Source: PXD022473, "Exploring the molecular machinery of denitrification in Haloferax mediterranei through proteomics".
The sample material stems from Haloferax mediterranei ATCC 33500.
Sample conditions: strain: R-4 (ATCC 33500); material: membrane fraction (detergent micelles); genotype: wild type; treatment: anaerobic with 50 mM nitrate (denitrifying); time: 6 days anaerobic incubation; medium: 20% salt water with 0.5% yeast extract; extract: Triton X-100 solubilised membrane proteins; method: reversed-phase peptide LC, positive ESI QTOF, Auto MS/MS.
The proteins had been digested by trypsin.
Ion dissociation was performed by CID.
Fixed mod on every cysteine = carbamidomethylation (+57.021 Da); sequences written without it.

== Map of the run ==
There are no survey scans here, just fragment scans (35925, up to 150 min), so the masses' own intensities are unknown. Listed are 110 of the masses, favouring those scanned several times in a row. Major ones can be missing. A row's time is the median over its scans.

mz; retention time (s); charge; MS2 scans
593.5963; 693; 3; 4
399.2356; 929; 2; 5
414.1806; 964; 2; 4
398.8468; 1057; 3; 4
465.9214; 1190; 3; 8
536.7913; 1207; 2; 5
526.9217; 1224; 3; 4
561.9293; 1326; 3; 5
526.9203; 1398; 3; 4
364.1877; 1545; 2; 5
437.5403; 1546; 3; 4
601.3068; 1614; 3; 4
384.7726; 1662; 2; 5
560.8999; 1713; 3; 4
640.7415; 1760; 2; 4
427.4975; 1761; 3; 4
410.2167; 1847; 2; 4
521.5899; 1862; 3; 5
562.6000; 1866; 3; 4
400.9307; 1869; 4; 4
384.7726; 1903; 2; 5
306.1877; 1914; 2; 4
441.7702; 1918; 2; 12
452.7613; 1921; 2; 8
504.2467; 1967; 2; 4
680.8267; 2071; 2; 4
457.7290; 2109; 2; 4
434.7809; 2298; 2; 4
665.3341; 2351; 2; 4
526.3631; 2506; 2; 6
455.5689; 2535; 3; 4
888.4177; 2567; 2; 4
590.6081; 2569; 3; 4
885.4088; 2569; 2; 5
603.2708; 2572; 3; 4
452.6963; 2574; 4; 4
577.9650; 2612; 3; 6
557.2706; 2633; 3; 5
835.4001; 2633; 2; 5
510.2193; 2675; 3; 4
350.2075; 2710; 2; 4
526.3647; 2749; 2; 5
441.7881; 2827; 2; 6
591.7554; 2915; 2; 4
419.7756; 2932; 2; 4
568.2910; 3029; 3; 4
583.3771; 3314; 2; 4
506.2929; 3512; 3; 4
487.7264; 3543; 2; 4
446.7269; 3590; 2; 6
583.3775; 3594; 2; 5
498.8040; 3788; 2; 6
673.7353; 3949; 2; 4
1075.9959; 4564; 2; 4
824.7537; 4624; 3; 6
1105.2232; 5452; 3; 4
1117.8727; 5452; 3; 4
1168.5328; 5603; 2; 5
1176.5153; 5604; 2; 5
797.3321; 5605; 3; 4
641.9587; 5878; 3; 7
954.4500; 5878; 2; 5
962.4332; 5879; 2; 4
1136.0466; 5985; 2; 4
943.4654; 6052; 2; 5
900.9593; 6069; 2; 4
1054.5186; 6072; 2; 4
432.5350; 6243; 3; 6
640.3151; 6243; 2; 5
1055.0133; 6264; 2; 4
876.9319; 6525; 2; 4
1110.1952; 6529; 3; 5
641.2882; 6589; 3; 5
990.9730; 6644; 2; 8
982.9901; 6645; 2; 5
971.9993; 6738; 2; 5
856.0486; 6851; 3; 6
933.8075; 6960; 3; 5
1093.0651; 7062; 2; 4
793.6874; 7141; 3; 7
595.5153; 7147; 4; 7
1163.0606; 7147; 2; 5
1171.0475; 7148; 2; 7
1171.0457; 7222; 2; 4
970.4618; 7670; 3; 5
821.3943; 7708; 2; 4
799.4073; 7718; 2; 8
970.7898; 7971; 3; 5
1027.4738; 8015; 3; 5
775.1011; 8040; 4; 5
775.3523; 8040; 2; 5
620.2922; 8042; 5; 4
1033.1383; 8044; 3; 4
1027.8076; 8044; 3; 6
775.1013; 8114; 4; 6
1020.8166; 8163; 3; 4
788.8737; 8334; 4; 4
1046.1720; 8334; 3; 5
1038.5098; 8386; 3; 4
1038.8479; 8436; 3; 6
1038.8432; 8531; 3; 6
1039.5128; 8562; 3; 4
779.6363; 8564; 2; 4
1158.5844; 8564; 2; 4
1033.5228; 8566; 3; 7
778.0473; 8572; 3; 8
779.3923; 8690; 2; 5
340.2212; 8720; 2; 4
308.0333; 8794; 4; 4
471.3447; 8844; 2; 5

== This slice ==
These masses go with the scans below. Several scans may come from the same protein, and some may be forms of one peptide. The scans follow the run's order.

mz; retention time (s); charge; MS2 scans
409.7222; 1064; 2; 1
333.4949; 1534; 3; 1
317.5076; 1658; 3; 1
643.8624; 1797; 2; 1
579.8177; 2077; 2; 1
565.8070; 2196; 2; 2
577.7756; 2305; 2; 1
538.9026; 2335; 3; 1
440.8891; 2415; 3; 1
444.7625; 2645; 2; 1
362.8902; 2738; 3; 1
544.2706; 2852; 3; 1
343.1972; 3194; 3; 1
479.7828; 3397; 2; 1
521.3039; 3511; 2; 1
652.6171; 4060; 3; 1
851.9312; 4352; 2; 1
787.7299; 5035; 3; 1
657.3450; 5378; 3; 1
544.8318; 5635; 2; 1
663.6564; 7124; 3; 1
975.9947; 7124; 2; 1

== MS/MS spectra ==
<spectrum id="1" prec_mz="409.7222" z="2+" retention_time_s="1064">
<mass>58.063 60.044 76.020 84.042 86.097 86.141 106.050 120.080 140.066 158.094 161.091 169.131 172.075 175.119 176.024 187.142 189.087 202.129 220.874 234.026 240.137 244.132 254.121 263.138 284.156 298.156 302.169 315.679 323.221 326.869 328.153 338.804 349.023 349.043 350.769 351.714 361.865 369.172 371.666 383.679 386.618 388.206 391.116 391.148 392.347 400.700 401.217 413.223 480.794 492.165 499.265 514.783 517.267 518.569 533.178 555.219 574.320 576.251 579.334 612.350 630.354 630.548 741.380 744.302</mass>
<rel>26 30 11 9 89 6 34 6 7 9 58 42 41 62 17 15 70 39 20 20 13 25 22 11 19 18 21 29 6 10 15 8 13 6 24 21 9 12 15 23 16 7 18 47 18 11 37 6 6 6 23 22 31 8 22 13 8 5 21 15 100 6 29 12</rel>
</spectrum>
Best hit: none found

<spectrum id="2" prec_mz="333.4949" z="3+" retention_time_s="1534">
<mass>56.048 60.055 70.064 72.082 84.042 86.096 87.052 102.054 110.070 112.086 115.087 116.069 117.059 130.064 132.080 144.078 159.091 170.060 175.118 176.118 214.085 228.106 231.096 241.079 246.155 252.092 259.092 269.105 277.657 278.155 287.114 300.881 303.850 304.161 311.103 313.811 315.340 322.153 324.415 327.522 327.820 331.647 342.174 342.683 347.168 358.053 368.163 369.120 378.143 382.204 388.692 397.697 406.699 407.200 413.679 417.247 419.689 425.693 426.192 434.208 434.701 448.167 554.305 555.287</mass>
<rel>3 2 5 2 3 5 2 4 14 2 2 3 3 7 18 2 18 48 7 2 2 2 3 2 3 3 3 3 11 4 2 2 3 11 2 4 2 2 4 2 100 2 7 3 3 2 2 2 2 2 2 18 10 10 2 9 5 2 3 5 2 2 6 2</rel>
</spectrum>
Best hit: WEEHLER, probability 99%
Fragment assignments: imm(L/I) (86.096) | imm(E) (102.054) | imm(H) (110.070) | imm(R-NH3) (112.086) | imm(W) (159.091) | y1 (175.118) | internal-EE-CO (231.096) | internal-EE (259.092) | y4²⁺ (277.657) | y2 (304.161) | parent-NH3³⁺ (327.820) | y5²⁺ (342.174) | y6-H2O²⁺ (397.697) | y6²⁺ (406.699) | y6²⁺ 13C (407.200) | y3 (417.247) | y4 (554.305)

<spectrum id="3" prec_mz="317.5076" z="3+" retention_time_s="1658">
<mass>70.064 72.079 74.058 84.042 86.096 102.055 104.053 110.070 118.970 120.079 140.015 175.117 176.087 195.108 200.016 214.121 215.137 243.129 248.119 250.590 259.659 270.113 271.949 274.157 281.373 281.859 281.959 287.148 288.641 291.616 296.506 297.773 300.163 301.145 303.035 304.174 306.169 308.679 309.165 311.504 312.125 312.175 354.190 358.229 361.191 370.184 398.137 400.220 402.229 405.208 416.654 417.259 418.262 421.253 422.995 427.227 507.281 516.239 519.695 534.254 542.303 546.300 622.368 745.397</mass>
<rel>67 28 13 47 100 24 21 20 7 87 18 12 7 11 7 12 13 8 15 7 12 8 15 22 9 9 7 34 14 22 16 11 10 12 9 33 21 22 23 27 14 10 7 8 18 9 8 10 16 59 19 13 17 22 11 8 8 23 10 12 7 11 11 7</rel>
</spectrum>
Best hit: FRLETER, probability 95%
Fragment assignments: imm(L/I) (86.096) | imm(E) (102.055) | imm(F) (120.079) | y1 (175.117) | b2-NH3 (287.148) | b2 (304.174) | parent-H2O³⁺ (311.504) | y6²⁺ (402.229) | y3 (405.208) | b3 (417.259) | y4-H2O (516.239) | y4 (534.254) | b4 (546.300)

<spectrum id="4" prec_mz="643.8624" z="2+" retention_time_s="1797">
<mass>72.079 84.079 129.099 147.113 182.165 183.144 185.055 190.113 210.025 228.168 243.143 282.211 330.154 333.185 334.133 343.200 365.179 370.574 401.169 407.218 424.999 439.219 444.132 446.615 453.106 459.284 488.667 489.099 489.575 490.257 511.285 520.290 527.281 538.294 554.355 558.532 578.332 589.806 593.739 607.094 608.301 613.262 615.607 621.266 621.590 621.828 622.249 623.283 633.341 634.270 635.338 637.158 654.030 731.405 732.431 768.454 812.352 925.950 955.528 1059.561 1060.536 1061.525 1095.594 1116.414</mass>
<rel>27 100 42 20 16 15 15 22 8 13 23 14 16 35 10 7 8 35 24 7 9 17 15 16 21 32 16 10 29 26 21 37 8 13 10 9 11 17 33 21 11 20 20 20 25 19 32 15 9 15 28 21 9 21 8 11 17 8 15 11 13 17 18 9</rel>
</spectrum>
Best hit: KVDNVVIGEGTR, probability 90%
Fragment assignments: imm(V) (72.079) | imm(K-NH3) (84.079) | b2 (228.168) | y3 (333.185) | b3 (343.200) | b5-H2O (538.294) | parent-NH3²⁺ (635.338) | y7 (731.405) | b7 (768.454) | y10 (1059.561)

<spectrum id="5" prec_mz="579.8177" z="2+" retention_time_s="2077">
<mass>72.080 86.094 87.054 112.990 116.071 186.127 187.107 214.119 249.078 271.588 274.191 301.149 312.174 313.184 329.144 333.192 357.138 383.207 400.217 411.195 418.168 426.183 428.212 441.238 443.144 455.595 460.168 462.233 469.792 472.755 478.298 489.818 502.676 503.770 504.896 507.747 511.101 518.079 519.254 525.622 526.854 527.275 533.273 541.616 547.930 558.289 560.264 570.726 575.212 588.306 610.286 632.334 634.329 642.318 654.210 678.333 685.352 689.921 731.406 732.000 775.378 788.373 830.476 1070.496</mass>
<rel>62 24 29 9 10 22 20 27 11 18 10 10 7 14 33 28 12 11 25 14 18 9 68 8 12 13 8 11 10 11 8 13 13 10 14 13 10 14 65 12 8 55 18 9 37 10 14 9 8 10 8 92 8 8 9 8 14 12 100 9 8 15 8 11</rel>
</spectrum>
Best hit: VDNVVIGEGTR, probability 90%
Fragment assignments: imm(V) (72.080) | imm(L/I) (86.094) | imm(N) (87.054) | a2 (187.107) | internal-NV (214.119) | a3 (301.149) | internal-NVV (313.184) | b3 (329.144) | y3 (333.192) | a4 (400.217) | b4-NH3 (411.195) | b4 (428.212) | y4 (462.233) | y9²⁺ (472.755) | y5 (519.254) | b5 (527.275) | y6 (632.334) | y7 (731.406) | y8 (830.476)

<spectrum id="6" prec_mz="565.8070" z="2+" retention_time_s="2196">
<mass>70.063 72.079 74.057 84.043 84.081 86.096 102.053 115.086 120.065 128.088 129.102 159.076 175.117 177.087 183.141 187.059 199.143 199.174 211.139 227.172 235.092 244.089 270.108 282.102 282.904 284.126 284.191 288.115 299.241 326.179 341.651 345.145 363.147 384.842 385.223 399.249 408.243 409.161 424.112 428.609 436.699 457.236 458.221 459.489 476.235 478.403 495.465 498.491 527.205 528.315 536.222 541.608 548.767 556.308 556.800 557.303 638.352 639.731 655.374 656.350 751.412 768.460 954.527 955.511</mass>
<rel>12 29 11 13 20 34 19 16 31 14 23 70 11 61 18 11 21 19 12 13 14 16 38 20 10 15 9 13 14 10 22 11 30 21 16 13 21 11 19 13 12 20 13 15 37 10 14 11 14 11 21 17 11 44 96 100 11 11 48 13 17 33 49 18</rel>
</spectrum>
Best hit: KVDNVVIGEGT, probability 99%
Fragment assignments: imm(V) (72.079) | imm(E-H2O) (84.043) | imm(K-NH3) (84.081) | imm(L/I) (86.096) | y1-H2O (102.053) | y1 (120.065) | y2-H2O (159.076) | y2 (177.087) | internal-VV (199.143) | y3-H2O (288.115) | y4-H2O (345.145) | y4 (363.147) | b4 (457.236) | y5-H2O (458.221) | y5 (476.235) | a5 (528.315) | b5 (556.308) | parent-H2O²⁺ (556.800) | parent-NH3²⁺ (557.303) | b6-NH3 (638.352) | b6 (655.374) | y7-H2O (656.350) | b7 (768.460) | b9 (954.527)

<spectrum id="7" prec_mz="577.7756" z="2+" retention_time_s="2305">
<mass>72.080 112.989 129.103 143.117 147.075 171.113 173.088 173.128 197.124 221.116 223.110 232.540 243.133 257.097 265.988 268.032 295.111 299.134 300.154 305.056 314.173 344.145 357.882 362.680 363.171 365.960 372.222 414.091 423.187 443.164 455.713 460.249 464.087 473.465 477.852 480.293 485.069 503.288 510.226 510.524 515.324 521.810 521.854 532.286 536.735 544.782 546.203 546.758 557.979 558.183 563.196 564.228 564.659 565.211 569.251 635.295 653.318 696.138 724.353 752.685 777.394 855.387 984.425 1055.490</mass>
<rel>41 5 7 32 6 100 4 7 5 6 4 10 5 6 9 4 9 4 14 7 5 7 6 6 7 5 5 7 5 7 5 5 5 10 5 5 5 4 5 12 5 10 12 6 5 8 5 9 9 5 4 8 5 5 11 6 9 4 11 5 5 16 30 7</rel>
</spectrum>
Best hit: VAEMAEDVYK, probability 99%
Fragment assignments: imm(V) (72.080) | y1-H2O (129.103) | a2 (143.117) | b2 (171.113) | b3 (300.154) | internal-EDV (344.145) | y6²⁺ (362.680) | parent-NH3²⁺ (569.251) | y5-H2O (635.295) | y5 (653.318) | y6 (724.353) | y7 (855.387) | y8 (984.425) | y9 (1055.490)

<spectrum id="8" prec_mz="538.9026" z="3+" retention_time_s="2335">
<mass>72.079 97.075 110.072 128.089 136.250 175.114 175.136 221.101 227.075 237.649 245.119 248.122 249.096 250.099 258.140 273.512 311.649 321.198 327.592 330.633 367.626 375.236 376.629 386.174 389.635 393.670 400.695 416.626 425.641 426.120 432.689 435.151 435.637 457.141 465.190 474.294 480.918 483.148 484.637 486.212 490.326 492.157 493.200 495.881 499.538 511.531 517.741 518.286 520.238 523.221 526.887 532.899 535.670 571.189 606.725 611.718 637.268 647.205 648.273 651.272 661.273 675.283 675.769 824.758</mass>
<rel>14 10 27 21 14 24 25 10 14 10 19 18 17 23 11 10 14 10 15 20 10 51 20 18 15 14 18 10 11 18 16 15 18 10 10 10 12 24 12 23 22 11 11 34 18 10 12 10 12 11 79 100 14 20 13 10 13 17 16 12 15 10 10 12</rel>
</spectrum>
Best hit: no confident match

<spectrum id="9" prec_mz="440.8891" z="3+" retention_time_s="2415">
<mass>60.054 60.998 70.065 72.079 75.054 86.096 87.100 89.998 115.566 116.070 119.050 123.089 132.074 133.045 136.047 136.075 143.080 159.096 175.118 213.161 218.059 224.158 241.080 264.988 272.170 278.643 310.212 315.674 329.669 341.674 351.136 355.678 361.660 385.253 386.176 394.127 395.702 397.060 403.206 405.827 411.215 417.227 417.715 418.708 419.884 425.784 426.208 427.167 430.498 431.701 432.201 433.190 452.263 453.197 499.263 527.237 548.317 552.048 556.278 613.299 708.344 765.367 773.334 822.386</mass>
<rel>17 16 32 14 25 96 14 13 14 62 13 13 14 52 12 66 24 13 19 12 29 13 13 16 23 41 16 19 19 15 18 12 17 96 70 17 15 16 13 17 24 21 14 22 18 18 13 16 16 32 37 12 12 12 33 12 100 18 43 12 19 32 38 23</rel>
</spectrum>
Best hit: RNDLGGCYIRP, probability 99%
Fragment assignments: imm(P) (70.065) | imm(L/I) (86.096) | imm(L/I) 13C (87.100) | y1 (116.070) | imm(Y) (136.075) | internal-GC (218.059) | y2 (272.170) | b5²⁺ (278.643) | y3 (385.253) | b3 (386.176) | b4 (499.263) | y4 (548.317) | b5 (556.278) | b6 (613.299) | y5 (708.344) | y6 (765.367) | b7 (773.334) | y7 (822.386)

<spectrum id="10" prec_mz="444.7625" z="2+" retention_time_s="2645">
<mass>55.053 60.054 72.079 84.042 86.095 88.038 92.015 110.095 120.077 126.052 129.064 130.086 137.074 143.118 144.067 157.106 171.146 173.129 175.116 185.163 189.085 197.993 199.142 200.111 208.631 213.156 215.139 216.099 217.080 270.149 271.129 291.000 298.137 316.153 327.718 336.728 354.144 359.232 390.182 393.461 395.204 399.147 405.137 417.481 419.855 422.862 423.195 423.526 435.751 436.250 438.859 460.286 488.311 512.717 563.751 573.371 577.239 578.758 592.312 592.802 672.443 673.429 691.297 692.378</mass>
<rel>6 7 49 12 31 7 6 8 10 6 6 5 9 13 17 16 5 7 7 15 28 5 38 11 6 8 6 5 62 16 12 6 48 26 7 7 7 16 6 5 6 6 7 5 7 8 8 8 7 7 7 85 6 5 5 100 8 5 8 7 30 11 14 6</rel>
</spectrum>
Best hit: DTVITLAR, probability 90%
Fragment assignments: imm(V) (72.079) | imm(L/I) (86.095) | a1 (88.038) | y1 (175.116) | a2 (189.085) | internal-IT (215.139) | b2 (217.080) | b3-H2O (298.137) | b3 (316.153) | y6-H2O²⁺ (327.718) | y6²⁺ (336.728) | parent-H2O²⁺ (435.751) | parent-NH3²⁺ (436.250) | y4 (460.286) | y5 (573.371) | y6 (672.443)

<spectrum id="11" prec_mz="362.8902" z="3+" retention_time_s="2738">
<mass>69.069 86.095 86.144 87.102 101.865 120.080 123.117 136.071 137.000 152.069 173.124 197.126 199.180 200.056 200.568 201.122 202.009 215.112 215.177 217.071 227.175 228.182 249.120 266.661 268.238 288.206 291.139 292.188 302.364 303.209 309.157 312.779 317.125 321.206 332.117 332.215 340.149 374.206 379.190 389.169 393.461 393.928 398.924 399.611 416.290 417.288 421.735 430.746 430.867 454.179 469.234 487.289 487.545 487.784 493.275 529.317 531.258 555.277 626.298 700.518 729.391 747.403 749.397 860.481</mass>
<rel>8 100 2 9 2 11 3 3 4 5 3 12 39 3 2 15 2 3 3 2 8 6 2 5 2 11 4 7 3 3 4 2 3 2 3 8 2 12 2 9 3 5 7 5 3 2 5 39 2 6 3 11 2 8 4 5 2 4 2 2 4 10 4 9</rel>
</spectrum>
Best hit: LLISEDLRK, probability 90%
Fragment assignments: imm(L/I) (86.095) | a2 (199.180) | internal-IS (201.122) | b2 (227.175) | y2 (303.209) | y6²⁺ (374.206) | y3 (416.290) | y7-H2O²⁺ (421.735) | y7²⁺ (430.746) | y8²⁺ (487.289) | y6-H2O (729.391) | y6 (747.403) | y7 (860.481)

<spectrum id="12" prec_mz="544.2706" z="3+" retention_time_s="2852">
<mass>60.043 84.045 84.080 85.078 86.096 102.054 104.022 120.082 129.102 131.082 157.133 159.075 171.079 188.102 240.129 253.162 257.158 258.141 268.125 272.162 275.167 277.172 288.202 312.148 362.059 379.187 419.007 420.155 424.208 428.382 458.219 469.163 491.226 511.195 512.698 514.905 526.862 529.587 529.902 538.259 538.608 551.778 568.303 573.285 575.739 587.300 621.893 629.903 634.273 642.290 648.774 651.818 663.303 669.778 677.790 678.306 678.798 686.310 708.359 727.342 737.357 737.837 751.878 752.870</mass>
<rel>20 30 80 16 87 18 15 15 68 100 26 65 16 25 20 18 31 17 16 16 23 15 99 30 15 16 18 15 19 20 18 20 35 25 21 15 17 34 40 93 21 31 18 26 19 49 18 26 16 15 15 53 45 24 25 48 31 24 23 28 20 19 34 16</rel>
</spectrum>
Best hit: QSLEALRDDEADIR, probability 60%; or none of these, probability 40%
Fragment assignments: imm(S) (60.043) | imm(E-H2O) (84.045) | imm(L/I) (86.096) | imm(E) (102.054) | a2 (188.102) | y2 (288.202) | b4 (458.219) | parent-H2O³⁺ (538.259) | parent-NH3³⁺ (538.608) | y9²⁺ (551.778) | y10²⁺ (587.300) | y11²⁺ (651.818) | b12-H2O²⁺ (663.303) | y12²⁺ (708.359) | y13²⁺ (751.878)

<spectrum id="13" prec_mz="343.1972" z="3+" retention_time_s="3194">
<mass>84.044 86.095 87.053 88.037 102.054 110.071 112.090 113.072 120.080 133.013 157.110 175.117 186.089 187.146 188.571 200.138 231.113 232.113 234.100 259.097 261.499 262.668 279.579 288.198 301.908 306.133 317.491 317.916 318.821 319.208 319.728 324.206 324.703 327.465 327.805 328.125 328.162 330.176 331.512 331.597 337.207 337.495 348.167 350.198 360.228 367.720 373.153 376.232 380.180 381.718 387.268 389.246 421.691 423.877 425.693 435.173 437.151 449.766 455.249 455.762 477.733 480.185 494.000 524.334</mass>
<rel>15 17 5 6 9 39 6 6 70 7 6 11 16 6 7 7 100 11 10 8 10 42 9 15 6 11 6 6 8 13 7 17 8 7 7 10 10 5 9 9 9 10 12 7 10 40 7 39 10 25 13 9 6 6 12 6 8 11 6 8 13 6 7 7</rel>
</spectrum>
Best hit: EFNLHIVR, probability 98%
Fragment assignments: imm(E-H2O) (84.044) | imm(L/I) (86.095) | a1 (102.054) | imm(H) (110.071) | imm(F) (120.080) | y1 (175.117) | y4²⁺ (262.668) | y5²⁺ (319.208) | y6-NH3²⁺ (367.720) | b3-H2O (373.153) | y6²⁺ (376.232) | y3 (387.268) | y7²⁺ (449.766) | y4 (524.334)

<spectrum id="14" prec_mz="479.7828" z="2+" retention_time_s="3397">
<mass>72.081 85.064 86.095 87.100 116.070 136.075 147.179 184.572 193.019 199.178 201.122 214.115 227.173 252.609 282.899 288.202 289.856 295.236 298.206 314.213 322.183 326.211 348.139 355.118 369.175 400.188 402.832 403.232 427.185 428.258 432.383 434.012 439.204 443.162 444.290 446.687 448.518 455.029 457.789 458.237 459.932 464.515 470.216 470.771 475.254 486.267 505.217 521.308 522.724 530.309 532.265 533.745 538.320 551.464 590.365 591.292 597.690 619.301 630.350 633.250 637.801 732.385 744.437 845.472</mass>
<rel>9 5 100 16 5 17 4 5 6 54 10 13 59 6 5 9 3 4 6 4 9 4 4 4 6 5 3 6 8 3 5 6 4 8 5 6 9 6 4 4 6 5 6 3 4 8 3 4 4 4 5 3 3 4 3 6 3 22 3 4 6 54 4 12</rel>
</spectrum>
Compared with scan 11, this peptide measures about 128.10 Da lighter. Shared peaks include scan 11's b2. Shifted by that mass: scan 11's y6 to 619.301 (y5 here), y7 to 732.385 (y6 here).
Best hit: LLISEDLR, probability 99%
Fragment assignments: imm(L/I) (86.095) | imm(L/I) 13C (87.100) | a2 (199.178) | internal-IS (201.122) | b2 (227.173) | y2 (288.202) | y3 (403.232) | parent-H2O²⁺ (470.771) | y4 (532.265) | b5-H2O (538.320) | y5 (619.301) | y6 (732.385) | y7 (845.472)

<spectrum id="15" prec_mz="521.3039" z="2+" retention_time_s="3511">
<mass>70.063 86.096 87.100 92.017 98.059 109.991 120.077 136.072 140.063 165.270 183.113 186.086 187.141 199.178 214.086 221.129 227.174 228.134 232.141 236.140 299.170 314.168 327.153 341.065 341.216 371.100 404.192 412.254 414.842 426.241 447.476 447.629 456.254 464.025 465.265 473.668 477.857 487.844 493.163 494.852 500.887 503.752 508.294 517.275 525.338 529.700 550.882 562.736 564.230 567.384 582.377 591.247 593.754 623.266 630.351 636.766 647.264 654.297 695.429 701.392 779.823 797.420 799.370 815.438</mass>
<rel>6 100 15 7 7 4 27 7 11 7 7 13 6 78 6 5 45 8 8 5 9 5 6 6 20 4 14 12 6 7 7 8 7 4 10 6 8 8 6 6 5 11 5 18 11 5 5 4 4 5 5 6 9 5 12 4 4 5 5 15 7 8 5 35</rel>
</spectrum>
Best hit: LINALLGDGR, probability 90%
Fragment assignments: imm(L/I) (86.096) | imm(L/I) 13C (87.100) | internal-NA (186.086) | a2 (199.178) | b2 (227.174) | internal-IN (228.134) | y2 (232.141) | internal-INA (299.170) | b3 (341.216) | y4 (404.192) | b4 (412.254) | y9-NH3²⁺ (456.254) | y5 (517.275) | b5 (525.338) | y6 (630.351) | y7 (701.392) | y8-H2O (797.420) | y8 (815.438)

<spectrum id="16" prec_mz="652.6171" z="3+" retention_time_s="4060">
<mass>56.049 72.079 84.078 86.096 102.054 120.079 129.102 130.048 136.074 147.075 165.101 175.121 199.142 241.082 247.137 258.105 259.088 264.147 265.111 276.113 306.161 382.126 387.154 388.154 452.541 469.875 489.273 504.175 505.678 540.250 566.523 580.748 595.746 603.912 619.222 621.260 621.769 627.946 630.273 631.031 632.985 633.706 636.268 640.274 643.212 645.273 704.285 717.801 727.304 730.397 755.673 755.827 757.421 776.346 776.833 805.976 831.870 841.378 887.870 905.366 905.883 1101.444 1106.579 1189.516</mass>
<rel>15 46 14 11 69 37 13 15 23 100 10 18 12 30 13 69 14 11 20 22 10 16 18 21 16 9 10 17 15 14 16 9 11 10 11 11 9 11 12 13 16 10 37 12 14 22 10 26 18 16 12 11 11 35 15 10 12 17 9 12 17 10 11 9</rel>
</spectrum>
Best hit: KTDDHEEWFTYVEEQ, probability 55%; or none of these, probability 45%
Fragment assignments: imm(V) (72.079) | imm(E) (102.054) | imm(F) (120.079) | y1-NH3 (130.048) | imm(Y) (136.074) | y1 (147.075) | y2-H2O (258.105) | y2-NH3 (259.088) | y3-H2O (387.154) | b10-H2O²⁺ (636.268) | b10²⁺ (645.273) | b11-H2O²⁺ (717.801) | b12²⁺ (776.346) | b13-H2O²⁺ (831.870) | b14²⁺ (905.366)

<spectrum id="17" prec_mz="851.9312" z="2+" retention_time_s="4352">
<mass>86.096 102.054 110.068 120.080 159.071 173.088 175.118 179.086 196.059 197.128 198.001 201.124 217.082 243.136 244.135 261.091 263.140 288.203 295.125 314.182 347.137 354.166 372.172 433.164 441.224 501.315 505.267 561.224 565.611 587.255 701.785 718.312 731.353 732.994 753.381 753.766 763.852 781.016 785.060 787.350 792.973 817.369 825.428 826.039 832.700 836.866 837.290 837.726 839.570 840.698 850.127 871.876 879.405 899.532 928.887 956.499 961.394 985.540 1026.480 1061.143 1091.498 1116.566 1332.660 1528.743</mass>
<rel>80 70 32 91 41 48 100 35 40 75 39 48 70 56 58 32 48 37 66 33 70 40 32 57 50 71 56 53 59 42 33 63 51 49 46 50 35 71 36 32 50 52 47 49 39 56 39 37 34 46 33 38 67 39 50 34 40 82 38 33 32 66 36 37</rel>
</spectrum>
Best hit: ELESQMNEIQNIVR, probability 99%
Fragment assignments: imm(L/I) (86.096) | a1 (102.054) | y1 (175.118) | b2 (243.136) | internal-SQM (347.137) | b3-H2O (354.166) | b3 (372.172) | y4 (501.315) | b6 (718.312) | b8 (961.394) | y8 (985.540) | y9 (1116.566) | b13 (1528.743)

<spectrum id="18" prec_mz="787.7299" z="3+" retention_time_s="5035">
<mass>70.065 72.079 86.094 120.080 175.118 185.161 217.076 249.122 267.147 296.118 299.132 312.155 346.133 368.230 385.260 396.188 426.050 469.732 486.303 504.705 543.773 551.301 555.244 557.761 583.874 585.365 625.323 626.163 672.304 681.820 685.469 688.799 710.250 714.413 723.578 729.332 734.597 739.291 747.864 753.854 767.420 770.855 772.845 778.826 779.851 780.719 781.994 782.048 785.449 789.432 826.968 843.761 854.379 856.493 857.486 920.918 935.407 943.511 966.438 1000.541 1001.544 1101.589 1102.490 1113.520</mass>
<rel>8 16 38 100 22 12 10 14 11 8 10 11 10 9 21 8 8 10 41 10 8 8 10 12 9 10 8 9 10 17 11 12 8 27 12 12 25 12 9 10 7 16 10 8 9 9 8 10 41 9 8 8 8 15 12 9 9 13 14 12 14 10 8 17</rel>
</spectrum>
Best hit: GELHTADELFFTGSAAEVTPIR, probability 99%
Fragment assignments: imm(P) (70.065) | imm(V) (72.079) | imm(L/I) (86.094) | imm(F) (120.080) | y1 (175.118) | internal-FT (249.122) | y3-NH3 (368.230) | y3 (385.260) | internal-FFT (396.188) | y4 (486.303) | y11²⁺ (551.301) | y5 (585.365) | y6 (714.413) | b15-H2O²⁺ (779.851) | parent-NH3³⁺ (782.048) | y7 (785.449) | y8 (856.493) | y9 (943.511) | b9 (966.438) | y10 (1000.541) | y10 13C (1001.544) | y11 (1101.589) | b10 (1113.520)

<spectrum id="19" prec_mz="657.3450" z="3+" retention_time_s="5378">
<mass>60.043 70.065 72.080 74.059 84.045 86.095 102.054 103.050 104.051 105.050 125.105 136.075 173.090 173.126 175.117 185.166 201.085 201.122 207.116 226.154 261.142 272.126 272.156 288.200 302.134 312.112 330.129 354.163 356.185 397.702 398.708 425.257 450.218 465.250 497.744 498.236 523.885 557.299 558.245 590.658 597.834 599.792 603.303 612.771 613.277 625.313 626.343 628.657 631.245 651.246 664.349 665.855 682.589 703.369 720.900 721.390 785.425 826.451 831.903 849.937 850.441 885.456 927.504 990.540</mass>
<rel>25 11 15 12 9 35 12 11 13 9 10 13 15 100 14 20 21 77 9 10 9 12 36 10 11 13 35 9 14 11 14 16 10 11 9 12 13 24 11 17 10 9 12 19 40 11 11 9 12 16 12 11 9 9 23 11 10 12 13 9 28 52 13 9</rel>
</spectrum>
Best hit: SLAEELDVSVTTVSNHLR, probability 99%
Fragment assignments: imm(S) (60.043) | imm(V) (72.080) | imm(T) (74.059) | imm(E-H2O) (84.045) | imm(L/I) (86.095) | imm(E) (102.054) | internal-AE-CO (173.090) | a2 (173.126) | y1 (175.117) | internal-AE (201.085) | b2 (201.122) | b3 (272.156) | y2 (288.200) | internal-DVS (302.134) | internal-AEE (330.129) | y3 (425.257) | y10²⁺ (557.299) | y11-H2O²⁺ (597.834) | b6-H2O (625.313) | y5 (626.343) | y12²⁺ (664.349) | y13²⁺ (720.900) | y14²⁺ (785.425) | y7 (826.451) | y15²⁺ (849.937) | y16²⁺ (885.456) | y8 (927.504)

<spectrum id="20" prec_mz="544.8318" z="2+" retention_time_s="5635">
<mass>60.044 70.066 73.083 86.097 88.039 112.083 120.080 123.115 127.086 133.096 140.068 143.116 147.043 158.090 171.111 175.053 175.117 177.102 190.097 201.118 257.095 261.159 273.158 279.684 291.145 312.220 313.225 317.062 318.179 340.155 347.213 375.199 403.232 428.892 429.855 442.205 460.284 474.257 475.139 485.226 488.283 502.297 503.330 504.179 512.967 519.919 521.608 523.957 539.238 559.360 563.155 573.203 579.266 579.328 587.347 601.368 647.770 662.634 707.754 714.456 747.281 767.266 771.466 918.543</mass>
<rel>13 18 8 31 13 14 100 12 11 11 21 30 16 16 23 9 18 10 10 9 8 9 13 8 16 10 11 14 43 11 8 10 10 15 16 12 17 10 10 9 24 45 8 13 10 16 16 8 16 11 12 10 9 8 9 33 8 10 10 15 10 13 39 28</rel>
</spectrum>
Best hit: GLFGLVVLDR, probability 99%
Fragment assignments: imm(L/I) (86.097) | imm(D) (88.039) | imm(F) (120.080) | a2 (143.116) | y1-NH3 (158.090) | b2 (171.111) | y1 (175.117) | internal-LF (261.159) | b3 (318.179) | b4 (375.199) | y3 (403.232) | b5 (488.283) | y4 (502.297) | a6 (559.360) | b6 (587.347) | y5 (601.368) | y6 (714.456) | y7 (771.466) | y8 (918.543)

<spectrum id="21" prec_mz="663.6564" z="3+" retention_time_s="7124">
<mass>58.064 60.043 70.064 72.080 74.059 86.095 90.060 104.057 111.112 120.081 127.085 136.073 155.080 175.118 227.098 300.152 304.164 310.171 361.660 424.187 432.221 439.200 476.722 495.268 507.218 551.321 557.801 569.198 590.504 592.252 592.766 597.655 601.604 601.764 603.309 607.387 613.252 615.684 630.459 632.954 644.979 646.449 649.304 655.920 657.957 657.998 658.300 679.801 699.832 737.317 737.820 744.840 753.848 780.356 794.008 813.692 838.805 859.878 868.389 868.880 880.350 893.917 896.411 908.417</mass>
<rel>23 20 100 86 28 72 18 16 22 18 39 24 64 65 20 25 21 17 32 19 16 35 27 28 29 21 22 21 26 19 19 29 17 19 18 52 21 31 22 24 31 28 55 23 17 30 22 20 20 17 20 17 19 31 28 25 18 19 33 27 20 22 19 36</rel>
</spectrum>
Best hit: no peptide assigned

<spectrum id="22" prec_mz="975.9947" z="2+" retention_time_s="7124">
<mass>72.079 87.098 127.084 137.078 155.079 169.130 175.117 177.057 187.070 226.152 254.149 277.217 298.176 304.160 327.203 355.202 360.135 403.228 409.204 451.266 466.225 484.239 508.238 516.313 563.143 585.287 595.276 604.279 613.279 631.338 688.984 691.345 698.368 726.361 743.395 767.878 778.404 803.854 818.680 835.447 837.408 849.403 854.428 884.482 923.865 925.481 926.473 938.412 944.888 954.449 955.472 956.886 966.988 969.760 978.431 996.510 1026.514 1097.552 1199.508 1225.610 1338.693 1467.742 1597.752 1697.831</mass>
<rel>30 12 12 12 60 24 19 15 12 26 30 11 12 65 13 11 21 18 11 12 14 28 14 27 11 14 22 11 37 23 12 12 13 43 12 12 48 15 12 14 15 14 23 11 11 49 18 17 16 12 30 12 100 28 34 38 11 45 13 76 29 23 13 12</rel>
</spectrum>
Best hit: GPVTEELQTAFFDLVER, probability 99%
Fragment assignments: imm(V) (72.079) | a2 (127.084) | b2 (155.079) | y1 (175.117) | a3 (226.152) | b3 (254.149) | internal-PVT (298.176) | y2 (304.160) | a4 (327.203) | b4 (355.202) | y3 (403.228) | b5-H2O (466.225) | b5 (484.239) | y4 (516.313) | a6 (585.287) | b6-H2O (595.276) | b6 (613.279) | y5 (631.338) | a7 (698.368) | b7 (726.361) | y6 (778.404) | b8-NH3 (837.408) | b8 (854.428) | y7 (925.481) | b9 (955.472) | parent-H2O²⁺ (966.988) | y8 (996.510) | b10 (1026.514) | y9 (1097.552) | y10 (1225.610) | y11 (1338.693) | y12 (1467.742) | y14 (1697.831)

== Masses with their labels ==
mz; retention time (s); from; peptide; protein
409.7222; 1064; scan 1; unassigned; -
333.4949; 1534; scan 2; WEEHLER; ilvE2
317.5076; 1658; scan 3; FRLETER; Chromosome segregation protein SMC (I3RAM0)
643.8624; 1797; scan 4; KVDNVVIGEGTR; ilvE2
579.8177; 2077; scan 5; VDNVVIGEGTR; ilvE2
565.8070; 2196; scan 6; KVDNVVIGEGT; ilvE2
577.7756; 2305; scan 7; VAEMAEDVYK; Uncharacterized protein (I3R4Q2)
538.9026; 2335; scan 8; unassigned; -
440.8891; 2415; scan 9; RNDLGGCYIRP; ilvE2
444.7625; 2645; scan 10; DTVITLAR; ilvE2
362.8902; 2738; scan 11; LLISEDLRK; erf1
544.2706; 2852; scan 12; QSLEALRDDEADIR (uncertain); Chromosome segregation protein SMC (I3RAM0), if the peptide is right
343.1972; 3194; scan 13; EFNLHIVR; Chromosome segregation protein SMC (I3RAM0)
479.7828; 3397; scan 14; LLISEDLR; erf1
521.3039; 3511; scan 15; LINALLGDGR; lrp
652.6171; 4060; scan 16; KTDDHEEWFTYVEEQ (uncertain); ilvE2, if the peptide is right
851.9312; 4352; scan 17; ELESQMNEIQNIVR; Chromosome segregation protein SMC (I3RAM0)
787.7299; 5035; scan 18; GELHTADELFFTGSAAEVTPIR; ilvE2
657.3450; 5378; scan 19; SLAEELDVSVTTVSNHLR; lrp
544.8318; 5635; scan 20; GLFGLVVLDR; erf1
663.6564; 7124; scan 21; unassigned; -
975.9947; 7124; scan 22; GPVTEELQTAFFDLVER; ilvE2

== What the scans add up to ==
- Scans 2, 4, 5, 6, 9, 10, 18 and 22: 8 peptides of Branched-chain-amino-acid aminotransferase (ilvE2, I3R1E3). These scans cover residues 56-62, 91-101, 225-232 and 247-297 of its 312 residues. Scan 16 may belong here too.
- Scans 3, 13 and 17: 3 peptides of Chromosome segregation protein SMC (HFX_6156, I3RAM0). These scans cover residues 223-229, 273-286 and 538-545 of its 638 residues. Scan 12 may belong here too.
- Scans 11, 14 and 20: 3 peptides of Peptide chain release factor subunit 1 (erf1, I3R1D6). These scans cover residues 146-155 and 320-328 of its 414 residues.
- Scans 15 and 19: 2 peptides of AsnC family transcriptional regulator (lrp, I3R177). These scans cover residues 10-19 and 24-41 of its 152 residues.